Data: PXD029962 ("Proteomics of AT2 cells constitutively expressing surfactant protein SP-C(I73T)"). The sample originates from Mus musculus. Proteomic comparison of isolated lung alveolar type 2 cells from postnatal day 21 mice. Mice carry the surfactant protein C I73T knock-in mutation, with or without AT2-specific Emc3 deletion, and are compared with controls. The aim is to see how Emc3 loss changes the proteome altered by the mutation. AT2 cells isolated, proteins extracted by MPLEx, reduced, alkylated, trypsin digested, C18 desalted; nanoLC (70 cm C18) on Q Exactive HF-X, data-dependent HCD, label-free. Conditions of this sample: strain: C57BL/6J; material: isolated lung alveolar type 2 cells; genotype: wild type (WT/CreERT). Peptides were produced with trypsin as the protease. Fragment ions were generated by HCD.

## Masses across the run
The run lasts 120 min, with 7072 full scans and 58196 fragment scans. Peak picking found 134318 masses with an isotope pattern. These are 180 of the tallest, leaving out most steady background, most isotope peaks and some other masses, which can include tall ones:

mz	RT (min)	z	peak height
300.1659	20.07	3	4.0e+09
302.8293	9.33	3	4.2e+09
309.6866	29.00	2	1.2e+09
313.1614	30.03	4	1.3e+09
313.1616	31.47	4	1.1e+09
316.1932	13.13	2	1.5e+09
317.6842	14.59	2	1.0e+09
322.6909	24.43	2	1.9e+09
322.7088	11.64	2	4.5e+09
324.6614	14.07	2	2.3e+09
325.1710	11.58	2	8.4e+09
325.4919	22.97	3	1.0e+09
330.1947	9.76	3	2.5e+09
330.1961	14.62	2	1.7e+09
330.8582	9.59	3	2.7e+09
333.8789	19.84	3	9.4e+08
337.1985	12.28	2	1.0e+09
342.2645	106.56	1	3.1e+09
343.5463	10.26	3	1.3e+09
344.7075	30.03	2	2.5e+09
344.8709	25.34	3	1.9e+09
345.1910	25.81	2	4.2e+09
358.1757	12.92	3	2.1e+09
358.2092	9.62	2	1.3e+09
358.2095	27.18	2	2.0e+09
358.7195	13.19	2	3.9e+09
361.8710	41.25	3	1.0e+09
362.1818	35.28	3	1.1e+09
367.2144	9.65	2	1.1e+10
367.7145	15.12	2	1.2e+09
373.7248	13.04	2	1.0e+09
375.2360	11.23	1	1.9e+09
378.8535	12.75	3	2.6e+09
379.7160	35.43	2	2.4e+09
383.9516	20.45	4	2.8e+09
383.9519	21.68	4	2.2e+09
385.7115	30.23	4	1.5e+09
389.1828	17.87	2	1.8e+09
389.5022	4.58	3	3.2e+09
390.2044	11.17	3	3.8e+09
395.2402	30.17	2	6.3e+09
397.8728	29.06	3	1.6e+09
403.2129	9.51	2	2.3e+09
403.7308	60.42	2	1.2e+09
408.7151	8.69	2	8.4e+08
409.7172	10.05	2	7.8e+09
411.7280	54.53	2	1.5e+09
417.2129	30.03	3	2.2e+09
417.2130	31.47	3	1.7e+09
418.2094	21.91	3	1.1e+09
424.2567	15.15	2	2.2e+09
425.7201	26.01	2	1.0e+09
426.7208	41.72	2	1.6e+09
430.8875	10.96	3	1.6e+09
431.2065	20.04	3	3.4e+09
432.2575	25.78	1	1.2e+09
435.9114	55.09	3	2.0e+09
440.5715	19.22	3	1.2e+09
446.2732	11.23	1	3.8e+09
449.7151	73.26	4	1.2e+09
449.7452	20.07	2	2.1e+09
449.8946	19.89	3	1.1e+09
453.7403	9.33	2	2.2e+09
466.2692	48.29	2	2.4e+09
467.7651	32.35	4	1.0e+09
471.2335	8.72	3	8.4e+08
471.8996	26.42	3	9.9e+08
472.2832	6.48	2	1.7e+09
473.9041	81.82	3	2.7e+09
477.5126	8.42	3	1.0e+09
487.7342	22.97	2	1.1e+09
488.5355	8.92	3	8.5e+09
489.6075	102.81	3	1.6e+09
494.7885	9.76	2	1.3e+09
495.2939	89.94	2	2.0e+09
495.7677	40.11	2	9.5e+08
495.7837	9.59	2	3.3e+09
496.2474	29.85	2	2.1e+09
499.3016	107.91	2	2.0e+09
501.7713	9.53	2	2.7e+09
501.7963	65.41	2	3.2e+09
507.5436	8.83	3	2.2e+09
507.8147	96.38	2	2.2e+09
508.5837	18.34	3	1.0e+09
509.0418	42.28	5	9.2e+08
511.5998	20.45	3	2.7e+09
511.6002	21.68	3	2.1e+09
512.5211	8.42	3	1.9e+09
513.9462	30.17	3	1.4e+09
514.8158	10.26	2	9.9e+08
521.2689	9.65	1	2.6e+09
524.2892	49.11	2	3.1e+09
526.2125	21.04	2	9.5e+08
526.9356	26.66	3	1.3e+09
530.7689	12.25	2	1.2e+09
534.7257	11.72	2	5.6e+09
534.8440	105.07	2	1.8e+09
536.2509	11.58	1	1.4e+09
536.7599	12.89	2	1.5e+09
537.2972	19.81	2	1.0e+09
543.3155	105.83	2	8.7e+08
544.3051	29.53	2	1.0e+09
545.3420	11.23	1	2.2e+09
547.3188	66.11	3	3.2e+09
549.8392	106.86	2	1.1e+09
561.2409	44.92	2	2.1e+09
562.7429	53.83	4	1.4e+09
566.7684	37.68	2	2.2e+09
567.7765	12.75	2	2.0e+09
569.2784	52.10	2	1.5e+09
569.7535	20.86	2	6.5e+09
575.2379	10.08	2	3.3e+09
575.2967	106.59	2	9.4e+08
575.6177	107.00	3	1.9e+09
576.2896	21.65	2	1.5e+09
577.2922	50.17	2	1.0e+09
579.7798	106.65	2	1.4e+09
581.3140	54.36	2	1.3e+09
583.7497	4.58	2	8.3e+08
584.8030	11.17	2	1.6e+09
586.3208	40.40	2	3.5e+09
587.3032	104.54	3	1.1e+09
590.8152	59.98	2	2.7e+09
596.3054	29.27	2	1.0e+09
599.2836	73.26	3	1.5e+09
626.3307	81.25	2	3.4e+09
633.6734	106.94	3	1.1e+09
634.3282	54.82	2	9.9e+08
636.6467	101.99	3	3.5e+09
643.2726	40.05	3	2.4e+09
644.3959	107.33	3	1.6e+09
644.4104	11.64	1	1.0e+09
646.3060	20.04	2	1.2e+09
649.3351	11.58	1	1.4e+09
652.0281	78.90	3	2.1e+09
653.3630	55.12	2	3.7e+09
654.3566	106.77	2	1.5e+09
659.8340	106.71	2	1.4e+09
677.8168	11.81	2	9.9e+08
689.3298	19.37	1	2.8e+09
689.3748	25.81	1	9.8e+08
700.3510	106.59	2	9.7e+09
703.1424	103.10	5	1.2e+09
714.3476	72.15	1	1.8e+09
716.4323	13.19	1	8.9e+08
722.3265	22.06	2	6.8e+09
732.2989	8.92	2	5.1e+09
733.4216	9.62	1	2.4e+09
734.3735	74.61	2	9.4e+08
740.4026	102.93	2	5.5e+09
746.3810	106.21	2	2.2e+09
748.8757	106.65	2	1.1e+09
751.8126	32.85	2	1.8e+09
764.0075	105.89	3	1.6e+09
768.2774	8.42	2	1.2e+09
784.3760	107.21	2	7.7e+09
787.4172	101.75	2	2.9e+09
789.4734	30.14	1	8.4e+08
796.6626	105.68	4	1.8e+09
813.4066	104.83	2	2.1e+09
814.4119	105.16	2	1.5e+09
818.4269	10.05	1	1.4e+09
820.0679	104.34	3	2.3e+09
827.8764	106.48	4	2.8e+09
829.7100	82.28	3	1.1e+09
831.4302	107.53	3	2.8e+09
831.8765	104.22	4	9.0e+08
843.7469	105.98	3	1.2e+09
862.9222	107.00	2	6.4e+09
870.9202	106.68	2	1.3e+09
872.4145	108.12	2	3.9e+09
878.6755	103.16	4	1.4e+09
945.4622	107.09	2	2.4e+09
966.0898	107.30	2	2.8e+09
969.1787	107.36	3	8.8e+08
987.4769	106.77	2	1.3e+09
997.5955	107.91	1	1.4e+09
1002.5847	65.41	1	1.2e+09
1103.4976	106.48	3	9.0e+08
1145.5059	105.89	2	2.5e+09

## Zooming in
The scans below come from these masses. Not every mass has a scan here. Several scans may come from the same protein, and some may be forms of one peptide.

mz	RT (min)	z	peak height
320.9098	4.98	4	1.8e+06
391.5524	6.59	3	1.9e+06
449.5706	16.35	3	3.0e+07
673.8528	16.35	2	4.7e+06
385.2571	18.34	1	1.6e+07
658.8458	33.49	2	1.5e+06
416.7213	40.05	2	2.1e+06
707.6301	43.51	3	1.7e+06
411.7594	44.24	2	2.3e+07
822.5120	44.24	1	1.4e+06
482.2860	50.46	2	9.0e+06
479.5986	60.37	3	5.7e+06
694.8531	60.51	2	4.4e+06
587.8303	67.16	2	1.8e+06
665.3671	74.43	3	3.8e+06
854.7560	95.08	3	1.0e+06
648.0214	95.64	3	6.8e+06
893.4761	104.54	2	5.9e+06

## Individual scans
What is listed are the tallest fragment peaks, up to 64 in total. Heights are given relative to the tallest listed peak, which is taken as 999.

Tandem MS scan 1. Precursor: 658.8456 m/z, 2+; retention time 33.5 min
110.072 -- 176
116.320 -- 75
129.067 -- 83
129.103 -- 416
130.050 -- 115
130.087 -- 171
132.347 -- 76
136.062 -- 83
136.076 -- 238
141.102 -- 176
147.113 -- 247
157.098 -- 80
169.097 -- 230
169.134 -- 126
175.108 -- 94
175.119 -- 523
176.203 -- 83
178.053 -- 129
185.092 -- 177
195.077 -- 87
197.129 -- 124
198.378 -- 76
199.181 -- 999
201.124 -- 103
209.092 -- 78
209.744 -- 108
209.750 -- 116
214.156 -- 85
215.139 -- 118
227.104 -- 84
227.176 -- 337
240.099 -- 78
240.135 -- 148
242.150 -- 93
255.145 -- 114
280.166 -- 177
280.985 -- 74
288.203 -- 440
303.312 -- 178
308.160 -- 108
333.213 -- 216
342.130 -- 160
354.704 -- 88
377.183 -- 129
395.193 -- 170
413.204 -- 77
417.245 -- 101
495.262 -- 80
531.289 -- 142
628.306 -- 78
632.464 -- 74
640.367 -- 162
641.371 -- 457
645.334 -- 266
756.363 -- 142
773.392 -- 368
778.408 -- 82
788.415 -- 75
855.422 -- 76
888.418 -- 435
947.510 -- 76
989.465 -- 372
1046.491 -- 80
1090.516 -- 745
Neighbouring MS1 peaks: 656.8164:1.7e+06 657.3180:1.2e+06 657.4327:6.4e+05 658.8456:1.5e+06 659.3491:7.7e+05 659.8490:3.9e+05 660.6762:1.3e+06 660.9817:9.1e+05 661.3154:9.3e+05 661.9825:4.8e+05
Assignments: 175.12 [y1 +R] | 288.20 [y2 +I] | 417.25 [y3 +E] | 531.29 [y4 +N] | 645.33 [y5 +N] | 773.39 [y6 +Q] | 888.42 [y7 +D] | 989.47 [y8 +T] | 1090.52 [y9 +T] | 227.18 [b2 +LL] | 628.31 [y5-NH3] | 756.36 [y6-NH3] | 199.18 [a2] | 197.13 [internal-LT-H2O] | 215.14 [internal-LT]
Peptide: LLTTDQNNEIR (confidence 99%)

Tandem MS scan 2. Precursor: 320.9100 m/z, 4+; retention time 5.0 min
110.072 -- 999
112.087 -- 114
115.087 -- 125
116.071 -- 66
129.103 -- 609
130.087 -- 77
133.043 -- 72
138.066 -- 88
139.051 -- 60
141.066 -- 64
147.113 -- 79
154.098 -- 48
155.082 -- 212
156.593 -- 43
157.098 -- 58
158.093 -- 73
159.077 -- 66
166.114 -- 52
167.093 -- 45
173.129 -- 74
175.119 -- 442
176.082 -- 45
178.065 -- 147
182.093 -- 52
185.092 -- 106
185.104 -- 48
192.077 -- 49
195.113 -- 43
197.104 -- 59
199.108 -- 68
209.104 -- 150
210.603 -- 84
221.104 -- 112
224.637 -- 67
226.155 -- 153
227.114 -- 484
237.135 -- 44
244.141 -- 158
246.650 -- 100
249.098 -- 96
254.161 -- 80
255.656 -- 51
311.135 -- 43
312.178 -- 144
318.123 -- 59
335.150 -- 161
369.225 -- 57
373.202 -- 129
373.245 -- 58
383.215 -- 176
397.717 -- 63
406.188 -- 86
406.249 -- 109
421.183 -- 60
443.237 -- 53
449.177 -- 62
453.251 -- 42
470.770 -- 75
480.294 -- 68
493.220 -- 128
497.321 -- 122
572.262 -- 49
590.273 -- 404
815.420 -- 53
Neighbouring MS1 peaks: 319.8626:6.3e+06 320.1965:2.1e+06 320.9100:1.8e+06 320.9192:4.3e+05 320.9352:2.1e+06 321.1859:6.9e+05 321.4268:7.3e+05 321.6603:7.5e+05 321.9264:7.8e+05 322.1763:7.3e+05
Assignments: 175.12 [y1 +R] | 335.15 [y2 +C[Carbamidomethyl]] | 406.19 [y3 +A] | 493.22 [y4 +S] | 590.27 [y5 +P] | 815.42 [y7 +PK] | 158.09 [y1-NH3] | 318.12 [y2-NH3] | 572.26 [y5-H2O] | 182.09 [b2-H2O] | 311.14 [b3-H2O] | 449.18 [b4-NH3] | 110.07 [imm. H] | 112.09 [imm. R-NH3] | 133.04 [imm. C(cam)]
Peptide: QAEHPKPSAC[Carbamidomethyl]R (confidence 99%)

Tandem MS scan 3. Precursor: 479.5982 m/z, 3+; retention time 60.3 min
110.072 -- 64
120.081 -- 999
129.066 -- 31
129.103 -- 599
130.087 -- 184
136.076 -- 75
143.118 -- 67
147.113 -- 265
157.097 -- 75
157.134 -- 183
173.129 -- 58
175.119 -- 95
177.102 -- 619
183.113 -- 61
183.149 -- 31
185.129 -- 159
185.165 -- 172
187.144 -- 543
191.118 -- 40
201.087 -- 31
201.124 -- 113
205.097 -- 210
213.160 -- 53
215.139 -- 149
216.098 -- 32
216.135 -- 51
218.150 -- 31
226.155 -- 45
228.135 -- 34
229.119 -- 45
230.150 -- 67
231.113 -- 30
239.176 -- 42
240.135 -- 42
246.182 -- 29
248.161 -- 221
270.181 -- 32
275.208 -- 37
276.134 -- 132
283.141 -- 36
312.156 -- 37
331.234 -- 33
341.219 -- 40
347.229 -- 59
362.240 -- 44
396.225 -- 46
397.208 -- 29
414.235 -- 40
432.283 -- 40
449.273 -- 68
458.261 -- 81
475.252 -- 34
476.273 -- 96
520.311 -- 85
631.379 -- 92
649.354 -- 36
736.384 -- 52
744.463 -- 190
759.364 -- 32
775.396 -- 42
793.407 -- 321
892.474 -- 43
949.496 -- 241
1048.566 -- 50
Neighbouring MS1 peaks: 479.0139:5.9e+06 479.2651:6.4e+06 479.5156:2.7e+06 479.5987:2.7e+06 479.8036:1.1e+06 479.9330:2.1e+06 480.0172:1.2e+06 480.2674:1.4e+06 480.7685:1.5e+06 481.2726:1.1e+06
Assignments: 147.11 [y1 +K] | 275.21 [y2 +K] | 362.24 [y3 +S] | 449.27 [y4 +S] | 520.31 [y5 +A] | 649.35 [y6 +E] | 736.38 [y7 +S] | 793.41 [y8 +G] | 397.21 [y8 2+] | 892.47 [y9 +V] | 949.50 [y10 +G] | 475.25 [y10 2+] | 1048.57 [y11 +V] | 205.10 [b2 +GF] | 276.13 [b3 +A] | 129.10 [y1-H2O] | 130.09 [y1-NH3] | 216.14 [y4-H2O 2+] | 775.40 [y8-H2O] | 177.10 [a2] | 157.10 [internal-VG] | 157.13 [internal-AL-CO] | 185.13 [internal-AL] | 185.17 [internal-LV-CO] | 201.09 [internal-EA] | 213.16 [internal-LV] | 270.18 [internal-LVG] | 341.22 [internal-ALVG] | 120.08 [imm. F]
Peptide: GFALVGVGSEASSKK (confidence 99%)
Another precursor seems to contribute: TLLAQTLAK (2+), giving 215.14 [b2] | 218.15 [y2] | 331.23 [y3] | 432.28 [y4] | 631.38 [y6] | 744.46 [y7]

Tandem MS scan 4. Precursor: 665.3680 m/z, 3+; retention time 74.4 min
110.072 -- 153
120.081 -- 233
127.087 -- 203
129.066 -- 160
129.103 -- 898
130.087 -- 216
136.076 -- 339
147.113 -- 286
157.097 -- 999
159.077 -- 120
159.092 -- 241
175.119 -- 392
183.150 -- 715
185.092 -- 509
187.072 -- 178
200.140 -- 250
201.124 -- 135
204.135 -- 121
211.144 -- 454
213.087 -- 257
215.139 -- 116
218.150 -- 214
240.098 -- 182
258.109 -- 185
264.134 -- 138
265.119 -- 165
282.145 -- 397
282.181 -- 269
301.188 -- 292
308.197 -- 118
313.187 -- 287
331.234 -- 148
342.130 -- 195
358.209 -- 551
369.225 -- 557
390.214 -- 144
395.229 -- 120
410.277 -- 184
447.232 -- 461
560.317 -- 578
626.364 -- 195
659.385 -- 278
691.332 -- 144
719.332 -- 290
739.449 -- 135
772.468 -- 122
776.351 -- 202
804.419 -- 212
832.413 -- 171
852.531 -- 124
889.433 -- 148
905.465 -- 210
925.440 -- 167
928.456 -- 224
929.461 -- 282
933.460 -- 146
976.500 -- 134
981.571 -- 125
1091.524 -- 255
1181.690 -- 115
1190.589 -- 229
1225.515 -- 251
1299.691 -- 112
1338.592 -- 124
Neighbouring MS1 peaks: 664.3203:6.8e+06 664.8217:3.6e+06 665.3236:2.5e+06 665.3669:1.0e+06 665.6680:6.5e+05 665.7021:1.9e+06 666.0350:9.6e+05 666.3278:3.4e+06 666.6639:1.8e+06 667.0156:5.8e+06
Assignments: 147.11 [y1 +K] | 218.15 [y2 +A] | 331.23 [y3 +L] | 804.42 [y7] | 905.47 [y8 +T] | 976.50 [y9 +A] | 1091.52 [y10 +D] | 1190.59 [y11 +V] | 185.09 [b2 +SP] | 282.15 [b3 +P] | 395.23 [b4 +I] | 129.10 [y1-H2O] | 130.09 [y1-NH3] | 200.14 [y2-H2O] | 201.12 [y2-NH3] | 264.13 [b3-H2O] | 157.10 [a2] | 282.18 [internal-PLA] | 308.20 [internal-PPI] | 410.28 [internal-PLAK]
Peptide: SPPIPLAKVDATEQTDLAK (confidence 99%)
Another precursor seems to contribute: GTWESHPETAELVLSQGR (3+), giving 159.08 [b2] | 175.12 [y1] | 447.23 [y4] | 560.32 [y5] | 659.39 [y6] | 772.47 [y7] | 1225.52 [b11] | 1299.69 [y12] | 1338.59 [b12]

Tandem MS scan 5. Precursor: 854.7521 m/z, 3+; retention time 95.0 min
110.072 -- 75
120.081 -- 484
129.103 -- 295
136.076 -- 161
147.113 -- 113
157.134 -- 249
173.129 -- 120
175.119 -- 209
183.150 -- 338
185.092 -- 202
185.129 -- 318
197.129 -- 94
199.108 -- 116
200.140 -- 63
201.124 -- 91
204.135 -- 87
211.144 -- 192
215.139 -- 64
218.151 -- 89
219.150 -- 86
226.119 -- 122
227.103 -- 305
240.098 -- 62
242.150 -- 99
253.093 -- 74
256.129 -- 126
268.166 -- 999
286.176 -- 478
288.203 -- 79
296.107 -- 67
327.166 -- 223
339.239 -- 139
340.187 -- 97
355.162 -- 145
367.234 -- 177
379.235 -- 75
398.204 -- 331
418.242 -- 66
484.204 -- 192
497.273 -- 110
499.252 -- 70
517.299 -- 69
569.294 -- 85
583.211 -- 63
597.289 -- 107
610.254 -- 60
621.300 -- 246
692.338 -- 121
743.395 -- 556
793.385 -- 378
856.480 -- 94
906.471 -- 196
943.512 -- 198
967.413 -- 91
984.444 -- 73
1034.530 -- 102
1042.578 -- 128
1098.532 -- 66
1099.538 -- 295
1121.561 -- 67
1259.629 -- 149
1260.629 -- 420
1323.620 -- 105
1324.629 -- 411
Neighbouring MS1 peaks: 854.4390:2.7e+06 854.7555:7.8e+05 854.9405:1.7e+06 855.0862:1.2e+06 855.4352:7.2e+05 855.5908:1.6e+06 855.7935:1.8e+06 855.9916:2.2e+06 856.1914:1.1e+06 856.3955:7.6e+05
Assignments: 175.12 [y1 +R] | 621.30 [y5] | 692.34 [y6 +A] | 793.39 [y7 +T] | 906.47 [y8 +I] | 1034.53 [y9 +Q] | 1121.56 [y10 +S] | 219.15 [a2] | 120.08 [imm. F] | 136.08 [imm. Y]
Peptide: FVQGSTTALVC[Carbamidomethyl]YNSQITAPYADR (confidence 90%)

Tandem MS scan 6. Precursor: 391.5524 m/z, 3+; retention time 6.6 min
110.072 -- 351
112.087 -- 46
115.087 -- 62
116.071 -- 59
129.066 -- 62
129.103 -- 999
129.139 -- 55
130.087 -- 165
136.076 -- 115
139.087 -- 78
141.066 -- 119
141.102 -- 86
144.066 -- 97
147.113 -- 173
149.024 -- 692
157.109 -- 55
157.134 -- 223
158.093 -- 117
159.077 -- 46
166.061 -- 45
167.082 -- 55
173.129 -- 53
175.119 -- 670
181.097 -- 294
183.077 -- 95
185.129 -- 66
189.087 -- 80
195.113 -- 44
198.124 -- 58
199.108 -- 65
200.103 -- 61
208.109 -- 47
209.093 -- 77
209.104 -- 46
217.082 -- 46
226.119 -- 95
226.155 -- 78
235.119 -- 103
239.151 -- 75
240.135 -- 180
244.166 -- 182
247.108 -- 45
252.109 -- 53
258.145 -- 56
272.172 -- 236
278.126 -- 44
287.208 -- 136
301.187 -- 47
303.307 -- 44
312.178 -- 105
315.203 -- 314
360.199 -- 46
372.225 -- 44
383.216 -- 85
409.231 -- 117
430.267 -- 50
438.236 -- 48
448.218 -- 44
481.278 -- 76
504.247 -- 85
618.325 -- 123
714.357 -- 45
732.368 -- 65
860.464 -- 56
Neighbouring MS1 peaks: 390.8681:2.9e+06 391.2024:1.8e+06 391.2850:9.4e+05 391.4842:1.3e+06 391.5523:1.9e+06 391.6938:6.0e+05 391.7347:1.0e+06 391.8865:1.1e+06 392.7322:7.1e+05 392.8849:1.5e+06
Assignments: none made
Peptide: not identified

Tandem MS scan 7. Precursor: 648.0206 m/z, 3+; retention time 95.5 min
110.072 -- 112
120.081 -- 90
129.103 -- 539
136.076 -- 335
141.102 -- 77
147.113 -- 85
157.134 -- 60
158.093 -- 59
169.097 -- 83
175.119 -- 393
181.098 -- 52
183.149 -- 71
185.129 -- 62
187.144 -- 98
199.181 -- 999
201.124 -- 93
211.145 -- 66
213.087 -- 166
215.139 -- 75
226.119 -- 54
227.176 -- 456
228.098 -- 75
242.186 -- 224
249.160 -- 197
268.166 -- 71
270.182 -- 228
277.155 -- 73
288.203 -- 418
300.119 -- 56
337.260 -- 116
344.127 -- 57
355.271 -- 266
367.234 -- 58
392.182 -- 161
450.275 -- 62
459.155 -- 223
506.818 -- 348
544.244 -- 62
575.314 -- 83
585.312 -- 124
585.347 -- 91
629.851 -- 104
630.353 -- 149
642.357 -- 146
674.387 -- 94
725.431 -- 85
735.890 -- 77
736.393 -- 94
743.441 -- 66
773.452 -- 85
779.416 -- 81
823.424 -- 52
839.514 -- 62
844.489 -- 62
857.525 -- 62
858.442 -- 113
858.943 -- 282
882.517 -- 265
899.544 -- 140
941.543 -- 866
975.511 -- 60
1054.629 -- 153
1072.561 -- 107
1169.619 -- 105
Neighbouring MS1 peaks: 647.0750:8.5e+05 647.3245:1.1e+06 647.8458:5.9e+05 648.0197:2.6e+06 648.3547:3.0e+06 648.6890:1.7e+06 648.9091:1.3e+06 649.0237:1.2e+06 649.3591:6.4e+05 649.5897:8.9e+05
Assignments: 175.12 [y1 +R] | 899.54 [y8] | 450.28 [y8 2+] | 506.82 [y9 2+ +L] | 629.85 [y11 2+ +MD] | 735.89 [y13 2+ +PD] | 858.44 [y16 2+ +ASS] | 227.18 [b2 +II] | 158.09 [y1-NH3] | 585.35 [y5-NH3] | 882.52 [y8-NH3] | 367.23 [b4-H2O] | 199.18 [a2] | 300.12 [internal-SPD] | 344.13 [internal-PDM] | 459.16 [internal-PDMD] | 630.35 [y11 2+ M+1] | 736.39 [y13 2+ M+1]
Peptide: IIASSPDMDLPTVSALRR (confidence 90%)

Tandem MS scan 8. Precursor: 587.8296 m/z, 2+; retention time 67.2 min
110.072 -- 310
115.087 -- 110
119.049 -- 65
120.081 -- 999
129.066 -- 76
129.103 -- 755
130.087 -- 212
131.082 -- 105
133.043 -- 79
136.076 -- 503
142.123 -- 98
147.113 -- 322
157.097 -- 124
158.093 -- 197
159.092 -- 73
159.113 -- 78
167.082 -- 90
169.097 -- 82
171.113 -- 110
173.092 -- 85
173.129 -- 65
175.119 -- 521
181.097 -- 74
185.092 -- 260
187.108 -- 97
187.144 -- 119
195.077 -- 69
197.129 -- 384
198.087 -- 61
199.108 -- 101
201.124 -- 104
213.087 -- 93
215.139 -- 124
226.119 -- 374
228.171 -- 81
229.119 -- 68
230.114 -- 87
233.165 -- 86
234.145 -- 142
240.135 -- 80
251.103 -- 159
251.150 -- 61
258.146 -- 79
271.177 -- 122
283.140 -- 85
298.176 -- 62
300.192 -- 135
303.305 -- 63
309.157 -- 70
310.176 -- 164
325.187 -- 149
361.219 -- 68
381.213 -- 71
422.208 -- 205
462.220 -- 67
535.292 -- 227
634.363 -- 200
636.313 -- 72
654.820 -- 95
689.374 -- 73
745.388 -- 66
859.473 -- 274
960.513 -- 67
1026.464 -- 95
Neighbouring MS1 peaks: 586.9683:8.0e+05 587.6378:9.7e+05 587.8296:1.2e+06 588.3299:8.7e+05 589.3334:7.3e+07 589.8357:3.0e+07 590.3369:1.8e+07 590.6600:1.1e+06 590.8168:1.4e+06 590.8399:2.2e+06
Assignments: 147.11 [y1 +K] | 234.15 [y2 +S] | 422.21 [y4 +GM] | 535.29 [y5 +L] | 634.36 [y6 +V] | 859.47 [y8 +PQ] | 960.51 [y9 +T] | 215.14 [b2 +IT] | 129.10 [y1-H2O] | 130.09 [y1-NH3] | 745.39 [y7-NH3] | 197.13 [b2-H2O] | 298.18 [b3-H2O] | 187.14 [a2] | 325.19 [internal-PQV]
Peptide: ITTPQVLGMSK (confidence 99%)

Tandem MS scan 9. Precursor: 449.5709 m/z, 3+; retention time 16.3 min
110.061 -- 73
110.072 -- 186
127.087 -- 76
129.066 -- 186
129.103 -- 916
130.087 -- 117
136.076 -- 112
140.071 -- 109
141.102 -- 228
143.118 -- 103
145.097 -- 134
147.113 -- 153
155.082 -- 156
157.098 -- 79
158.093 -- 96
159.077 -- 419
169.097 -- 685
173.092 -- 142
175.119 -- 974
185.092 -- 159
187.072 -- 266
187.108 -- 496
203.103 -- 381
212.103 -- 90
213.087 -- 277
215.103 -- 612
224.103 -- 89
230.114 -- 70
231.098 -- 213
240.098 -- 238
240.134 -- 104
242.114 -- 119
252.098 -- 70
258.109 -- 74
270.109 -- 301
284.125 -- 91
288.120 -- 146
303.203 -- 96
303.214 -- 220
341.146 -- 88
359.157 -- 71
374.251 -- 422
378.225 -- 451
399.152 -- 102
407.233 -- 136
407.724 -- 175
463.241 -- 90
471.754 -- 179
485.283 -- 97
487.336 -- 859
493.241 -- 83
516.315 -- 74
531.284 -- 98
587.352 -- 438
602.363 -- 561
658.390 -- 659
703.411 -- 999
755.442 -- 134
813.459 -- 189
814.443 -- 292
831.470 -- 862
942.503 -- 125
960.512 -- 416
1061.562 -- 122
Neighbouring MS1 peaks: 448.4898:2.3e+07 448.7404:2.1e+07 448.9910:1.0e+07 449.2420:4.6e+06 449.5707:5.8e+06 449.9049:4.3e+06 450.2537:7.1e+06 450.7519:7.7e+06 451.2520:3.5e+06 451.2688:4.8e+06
Assignments: 175.12 [y1 +R] | 303.21 [y2 +K] | 374.25 [y3 +A] | 487.34 [y4 +L] | 602.36 [y5 +D] | 703.41 [y6 +T] | 831.47 [y7 +Q] | 960.51 [y8 +E] | 1061.56 [y9 +T] | 531.28 [y9 2+] | 215.10 [b2 +VD] | 158.09 [y1-NH3] | 813.46 [y7-H2O] | 814.44 [y7-NH3] | 407.23 [y7-H2O 2+] | 407.72 [y7-NH3 2+] | 942.50 [y8-H2O] | 471.75 [y8-H2O 2+] | 187.11 [a2] | 145.10 [internal-AT-CO] | 155.08 [internal-AT-H2O] | 159.08 [internal-DA-CO] | 173.09 [internal-AT] | 187.07 [internal-DA] | 203.10 [internal-TE-CO] | 212.10 [internal-QT-H2O] | 213.09 [internal-TE-H2O] | 230.11 [internal-QT] | 231.10 [internal-TE] | 240.10 [internal-EQ-H2O] | 258.11 [internal-EQ] | 270.11 [internal-DAT-H2O] | 288.12 [internal-DAT] | 341.15 [internal-TEQ-H2O] | 359.16 [internal-TEQ]
Peptide: VDATEQTDLAKR (confidence 99%)
Another precursor seems to contribute: GSPAANVGVK (2+), giving 147.11 [y1] | 242.11 [b3] | 303.20 [y3] | 516.32 [y5] | 587.35 [y6] | 658.39 [y7] | 755.44 [y8]

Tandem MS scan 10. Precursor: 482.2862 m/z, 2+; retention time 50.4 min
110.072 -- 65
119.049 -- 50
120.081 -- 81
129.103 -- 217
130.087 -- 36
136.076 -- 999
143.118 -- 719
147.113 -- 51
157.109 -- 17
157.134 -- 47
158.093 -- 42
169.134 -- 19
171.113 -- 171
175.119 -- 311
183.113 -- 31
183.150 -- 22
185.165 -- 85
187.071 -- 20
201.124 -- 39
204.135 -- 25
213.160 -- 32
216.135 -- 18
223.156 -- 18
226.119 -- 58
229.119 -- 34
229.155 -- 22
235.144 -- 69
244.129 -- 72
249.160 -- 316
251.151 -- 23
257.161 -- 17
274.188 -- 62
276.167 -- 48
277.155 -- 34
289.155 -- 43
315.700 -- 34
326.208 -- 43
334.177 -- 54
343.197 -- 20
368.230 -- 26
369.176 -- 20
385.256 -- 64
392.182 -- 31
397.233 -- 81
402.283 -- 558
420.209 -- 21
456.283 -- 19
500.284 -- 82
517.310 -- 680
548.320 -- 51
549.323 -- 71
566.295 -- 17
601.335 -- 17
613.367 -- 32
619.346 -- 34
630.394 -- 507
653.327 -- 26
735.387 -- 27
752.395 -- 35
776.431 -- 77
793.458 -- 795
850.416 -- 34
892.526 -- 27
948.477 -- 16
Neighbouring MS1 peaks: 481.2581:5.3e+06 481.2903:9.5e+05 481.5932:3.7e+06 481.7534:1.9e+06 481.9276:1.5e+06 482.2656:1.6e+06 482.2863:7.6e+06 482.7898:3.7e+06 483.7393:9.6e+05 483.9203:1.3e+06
Assignments: 175.12 [y1 +R] | 274.19 [y2 +V] | 402.28 [y3 +K] | 517.31 [y4 +D] | 630.39 [y5 +I] | 315.70 [y5 2+] | 793.46 [y6 +Y] | 397.23 [y6 2+] | 892.53 [y7 +V] | 171.11 [b2 +AV] | 334.18 [b3 +Y] | 157.11 [y1-H2O] | 158.09 [y1-NH3] | 257.16 [y2-NH3] | 385.26 [y3-NH3] | 500.28 [y4-NH3] | 613.37 [y5-NH3] | 776.43 [y6-NH3] | 143.12 [a2] | 201.12 [internal-ID-CO] | 216.14 [internal-DK-CO] | 229.12 [internal-ID] | 244.13 [internal-DK] | 249.16 [internal-YI-CO] | 277.16 [internal-YI] | 343.20 [internal-DKV] | 392.18 [internal-YID] | 456.28 [internal-IDKV] | 136.08 [imm. Y]
Peptide: AVYIDKVR (confidence 99%)

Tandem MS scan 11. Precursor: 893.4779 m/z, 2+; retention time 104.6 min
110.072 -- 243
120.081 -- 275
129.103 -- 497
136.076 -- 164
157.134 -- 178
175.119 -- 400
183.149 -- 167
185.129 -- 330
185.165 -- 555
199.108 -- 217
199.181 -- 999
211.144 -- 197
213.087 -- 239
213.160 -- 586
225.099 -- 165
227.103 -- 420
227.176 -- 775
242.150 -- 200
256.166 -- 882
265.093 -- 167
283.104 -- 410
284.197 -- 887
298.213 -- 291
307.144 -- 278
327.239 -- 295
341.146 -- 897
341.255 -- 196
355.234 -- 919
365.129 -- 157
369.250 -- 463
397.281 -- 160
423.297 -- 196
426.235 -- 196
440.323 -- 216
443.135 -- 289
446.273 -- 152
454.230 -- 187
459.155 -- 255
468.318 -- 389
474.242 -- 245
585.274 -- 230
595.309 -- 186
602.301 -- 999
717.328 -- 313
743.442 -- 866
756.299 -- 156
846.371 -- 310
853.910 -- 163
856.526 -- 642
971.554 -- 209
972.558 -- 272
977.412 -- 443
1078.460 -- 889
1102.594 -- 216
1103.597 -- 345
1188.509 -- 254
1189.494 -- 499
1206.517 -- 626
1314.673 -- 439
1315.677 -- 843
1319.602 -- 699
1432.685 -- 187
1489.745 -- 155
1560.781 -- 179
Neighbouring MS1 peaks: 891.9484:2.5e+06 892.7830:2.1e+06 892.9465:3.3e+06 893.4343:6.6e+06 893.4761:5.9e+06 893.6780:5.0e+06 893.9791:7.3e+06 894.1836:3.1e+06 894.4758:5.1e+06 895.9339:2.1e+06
Compared with scan 7, this peptide measures about 156.10 Da lighter. The peaks in common include that scan's b2 and y1. Moved by the same mass: scan 7's y8 to 743.44 (y7 here).
Assignments: 175.12 [y1 +R] | 446.27 [y4 +SAL] | 743.44 [y7 +PTV] | 856.53 [y8 +L] | 971.55 [y9 +D] | 1102.59 [y10 +M] | 1314.67 [y12 +PD] | 227.18 [b2 +II] | 298.21 [b3 +A] | 199.18 [a2] | 459.16 [internal-PDMD]
Peptide: IIASSPDMDLPTVSALR (confidence 99%)

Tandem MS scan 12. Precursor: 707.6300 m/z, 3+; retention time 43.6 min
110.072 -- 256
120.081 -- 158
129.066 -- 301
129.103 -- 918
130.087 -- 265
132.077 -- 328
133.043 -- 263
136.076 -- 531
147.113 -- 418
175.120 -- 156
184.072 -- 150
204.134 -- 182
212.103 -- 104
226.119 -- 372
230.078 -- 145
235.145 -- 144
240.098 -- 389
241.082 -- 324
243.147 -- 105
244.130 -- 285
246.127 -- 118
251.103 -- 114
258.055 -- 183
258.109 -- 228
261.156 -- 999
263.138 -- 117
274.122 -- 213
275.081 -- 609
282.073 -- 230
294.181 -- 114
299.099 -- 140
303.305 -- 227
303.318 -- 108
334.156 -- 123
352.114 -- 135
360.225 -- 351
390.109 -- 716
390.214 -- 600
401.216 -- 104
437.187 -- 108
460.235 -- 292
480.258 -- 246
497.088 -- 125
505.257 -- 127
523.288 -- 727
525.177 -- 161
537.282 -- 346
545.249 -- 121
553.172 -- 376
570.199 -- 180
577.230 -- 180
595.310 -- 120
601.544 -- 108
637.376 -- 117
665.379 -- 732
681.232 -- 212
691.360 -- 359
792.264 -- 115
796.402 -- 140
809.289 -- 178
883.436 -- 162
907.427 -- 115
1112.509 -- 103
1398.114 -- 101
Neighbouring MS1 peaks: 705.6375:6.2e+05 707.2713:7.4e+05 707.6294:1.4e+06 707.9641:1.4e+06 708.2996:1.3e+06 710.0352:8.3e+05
Assignments: 147.11 [y1 +K] | 261.16 [y2 +N] | 360.23 [y3 +V] | 523.29 [y4 +Y] | 796.40 [y6 +C[Carbamidomethyl]I] | 883.44 [y7 +S] | 1112.51 [y9 +DN] | 275.08 [b2 +NC[Carbamidomethyl]] | 390.11 [b3 +D] | 553.17 [b4 +Y] | 681.23 [b5 +Q] | 809.29 [b6 +Q] | 129.10 [y1-H2O] | 130.09 [y1-NH3] | 243.15 [y2-H2O] | 244.13 [y2-NH3] | 258.06 [b2-NH3] | 792.26 [b6-NH3] | 525.18 [a4] | 437.19 [internal-C[Carbamidomethyl]IY] | 133.04 [imm. C(cam)] | 136.08 [imm. Y]
Peptide: NC[Carbamidomethyl]DYQQEADNSC[Carbamidomethyl]IYVNK (confidence 99%)

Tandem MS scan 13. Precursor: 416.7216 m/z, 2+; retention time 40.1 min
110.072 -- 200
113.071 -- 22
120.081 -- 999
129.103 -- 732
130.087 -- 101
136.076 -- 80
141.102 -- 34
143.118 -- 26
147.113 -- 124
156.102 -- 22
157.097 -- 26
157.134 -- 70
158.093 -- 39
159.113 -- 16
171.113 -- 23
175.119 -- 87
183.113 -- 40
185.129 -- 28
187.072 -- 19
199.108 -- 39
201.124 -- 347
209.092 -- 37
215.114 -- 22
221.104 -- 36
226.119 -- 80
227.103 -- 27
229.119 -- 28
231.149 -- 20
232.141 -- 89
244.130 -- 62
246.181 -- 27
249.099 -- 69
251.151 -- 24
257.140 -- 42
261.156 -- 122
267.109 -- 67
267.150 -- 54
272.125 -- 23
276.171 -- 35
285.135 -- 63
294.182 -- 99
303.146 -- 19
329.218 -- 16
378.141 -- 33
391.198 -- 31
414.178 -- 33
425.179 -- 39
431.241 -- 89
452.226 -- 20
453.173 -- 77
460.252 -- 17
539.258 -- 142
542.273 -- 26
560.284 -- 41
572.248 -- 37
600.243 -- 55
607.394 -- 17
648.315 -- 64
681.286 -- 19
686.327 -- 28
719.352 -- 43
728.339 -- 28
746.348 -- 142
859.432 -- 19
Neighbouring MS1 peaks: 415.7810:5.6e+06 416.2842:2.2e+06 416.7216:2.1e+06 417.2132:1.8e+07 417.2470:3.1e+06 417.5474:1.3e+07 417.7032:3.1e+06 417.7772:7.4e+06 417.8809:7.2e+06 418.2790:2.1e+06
Assignments: 175.12 [y1 +R] | 232.14 [y2 +G] | 460.25 [y4 +LD] | 648.32 [y6 +GM] | 719.35 [y7 +A] | 185.13 [b2 +LA] | 158.09 [y1-NH3] | 215.11 [y2-NH3] | 157.13 [a2]
Peptide: LAGMLDGR (confidence 90%)
Another precursor seems to contribute: FKDLGEEHFK (3+), giving 147.11 [y1] | 276.17 [b2] | 294.18 [y2] | 391.20 [b3] | 431.24 [y3] | 560.28 [y4] | 746.35 [y6] | 859.43 [y7]

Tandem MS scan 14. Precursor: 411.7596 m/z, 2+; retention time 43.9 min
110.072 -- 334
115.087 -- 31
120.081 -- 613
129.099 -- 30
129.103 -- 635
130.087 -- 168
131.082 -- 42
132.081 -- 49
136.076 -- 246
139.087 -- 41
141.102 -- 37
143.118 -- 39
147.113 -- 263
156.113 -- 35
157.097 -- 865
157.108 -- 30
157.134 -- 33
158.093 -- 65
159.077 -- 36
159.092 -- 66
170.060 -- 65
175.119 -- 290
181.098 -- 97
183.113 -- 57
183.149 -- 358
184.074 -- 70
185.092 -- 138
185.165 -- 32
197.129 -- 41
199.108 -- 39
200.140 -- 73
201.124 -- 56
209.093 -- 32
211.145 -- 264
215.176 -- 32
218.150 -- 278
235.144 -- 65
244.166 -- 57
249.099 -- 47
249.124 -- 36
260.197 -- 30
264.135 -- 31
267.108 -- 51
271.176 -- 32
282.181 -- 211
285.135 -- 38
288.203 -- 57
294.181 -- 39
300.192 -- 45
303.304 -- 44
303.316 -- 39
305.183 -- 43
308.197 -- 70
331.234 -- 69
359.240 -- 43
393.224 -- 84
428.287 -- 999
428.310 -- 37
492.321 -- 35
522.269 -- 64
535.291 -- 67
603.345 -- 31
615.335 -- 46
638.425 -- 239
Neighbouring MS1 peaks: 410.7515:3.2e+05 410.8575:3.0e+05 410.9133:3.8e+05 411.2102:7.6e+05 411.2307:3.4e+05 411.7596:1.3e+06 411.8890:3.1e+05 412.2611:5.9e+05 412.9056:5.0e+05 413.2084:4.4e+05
Compared with scan 4, the neutral mass is about 1171.58 Da lighter. Recurring here: scan 4's b2, y1, y2 and y3.
Assignments: 147.11 [y1 +K] | 218.15 [y2 +A] | 331.23 [y3 +L] | 428.29 [y4 +P] | 638.43 [y6 +PI] | 185.09 [b2 +SP] | 129.10 [y1-H2O] | 130.09 [y1-NH3] | 200.14 [y2-H2O] | 201.12 [y2-NH3] | 264.14 [b3-H2O] | 157.10 [a2] | 282.18 [internal-PLA] | 308.20 [internal-PPI] | 492.32 [internal-PIPLA]
Peptide: SPPIPLAK (confidence 95%)

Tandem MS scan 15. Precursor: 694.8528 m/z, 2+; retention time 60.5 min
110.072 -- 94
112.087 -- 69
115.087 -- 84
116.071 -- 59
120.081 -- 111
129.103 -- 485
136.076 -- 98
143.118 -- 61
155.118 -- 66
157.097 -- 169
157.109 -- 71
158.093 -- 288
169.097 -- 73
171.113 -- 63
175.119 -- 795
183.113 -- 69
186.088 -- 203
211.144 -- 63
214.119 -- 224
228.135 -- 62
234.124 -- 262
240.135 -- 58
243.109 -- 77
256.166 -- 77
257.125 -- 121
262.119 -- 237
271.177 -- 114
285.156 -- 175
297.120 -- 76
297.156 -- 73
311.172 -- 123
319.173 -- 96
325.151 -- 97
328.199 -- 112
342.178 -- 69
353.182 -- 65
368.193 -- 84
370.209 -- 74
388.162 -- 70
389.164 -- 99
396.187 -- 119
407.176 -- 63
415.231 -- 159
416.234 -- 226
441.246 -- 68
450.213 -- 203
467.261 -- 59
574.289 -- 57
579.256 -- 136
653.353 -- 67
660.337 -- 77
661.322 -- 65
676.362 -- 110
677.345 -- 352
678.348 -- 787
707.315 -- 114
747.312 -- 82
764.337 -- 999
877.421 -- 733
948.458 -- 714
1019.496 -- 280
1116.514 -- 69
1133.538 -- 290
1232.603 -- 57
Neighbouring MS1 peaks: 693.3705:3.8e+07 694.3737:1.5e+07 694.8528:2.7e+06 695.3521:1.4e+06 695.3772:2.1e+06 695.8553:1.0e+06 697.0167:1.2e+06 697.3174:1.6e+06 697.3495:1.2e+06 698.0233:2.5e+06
Assignments: 175.12 [y1 +R] | 319.17 [y3 +GS] | 450.21 [y4 +M] | 579.26 [y5 +E] | 707.32 [y6 +Q] | 764.34 [y7 +G] | 877.42 [y8 +L] | 948.46 [y9 +A] | 1019.50 [y10 +A] | 1133.54 [y11 +N] | 1232.60 [y12 +V] | 157.10 [b2 +GV] | 256.17 [b3 +V] | 370.21 [b4 +N] | 441.25 [b5 +A] | 157.11 [y1-H2O] | 158.09 [y1-NH3] | 747.31 [y7-NH3] | 1116.51 [y11-NH3] | 353.18 [b4-NH3] | 129.10 [a2] | 143.12 [internal-LG-CO] | 171.11 [internal-LG] | 186.09 [internal-NA] | 214.12 [internal-VN] | 257.13 [internal-NAA] | 285.16 [internal-VNA] | 112.09 [imm. R-NH3]
Peptide: GVVNAALGQEMGSR (confidence 99%)

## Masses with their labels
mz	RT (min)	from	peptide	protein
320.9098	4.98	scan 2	QAEHPKPSAC[Carbamidomethyl]R	Cdkn1b
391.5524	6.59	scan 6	unknown	-
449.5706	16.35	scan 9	VDATEQTDLAKR	Pdia4
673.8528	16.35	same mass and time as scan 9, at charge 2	VDATEQTDLAKR	Pdia4
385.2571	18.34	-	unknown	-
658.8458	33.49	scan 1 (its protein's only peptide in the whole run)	LLTTDQNNEIR	Ddb2 (rests on one peptide)
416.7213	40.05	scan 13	LAGMLDGR	Kcnrg
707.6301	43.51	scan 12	NC[Carbamidomethyl]DYQQEADNSC[Carbamidomethyl]IYVNK	Polr2i
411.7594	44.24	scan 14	SPPIPLAK	Pdia4
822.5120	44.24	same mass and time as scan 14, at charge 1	SPPIPLAK	Pdia4
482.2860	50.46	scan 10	AVYIDKVR	Lmnb1
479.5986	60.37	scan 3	GFALVGVGSEASSKK	Cpsf6
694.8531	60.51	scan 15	GVVNAALGQEMGSR	Ift56
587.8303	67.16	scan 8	ITTPQVLGMSK	Kcnrg
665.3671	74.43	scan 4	SPPIPLAKVDATEQTDLAK	Pdia4
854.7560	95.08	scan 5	FVQGSTTALVC[Carbamidomethyl]YNSQITAPYADR	F11r
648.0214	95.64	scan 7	IIASSPDMDLPTVSALRR	Pycr2
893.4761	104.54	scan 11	IIASSPDMDLPTVSALR	Pycr2

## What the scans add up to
- Scans 4, 9 and 14: 3 peptides of Protein disulfide-isomerase A4 (Pdia4, P08003). These scans cover residues 220-239 of its 638 residues.
- Scans 7 and 11: 2 peptides of Pyrroline-5-carboxylate reductase 2 (Pycr2, Q922Q4). These scans cover residues 30-47 of its 320 residues.
- Scans 8 and 13: 2 peptides of Potassium channel regulatory protein (Kcnrg, Q2TUM3). These scans cover residues 31-38 and 239-249 of its 264 residues.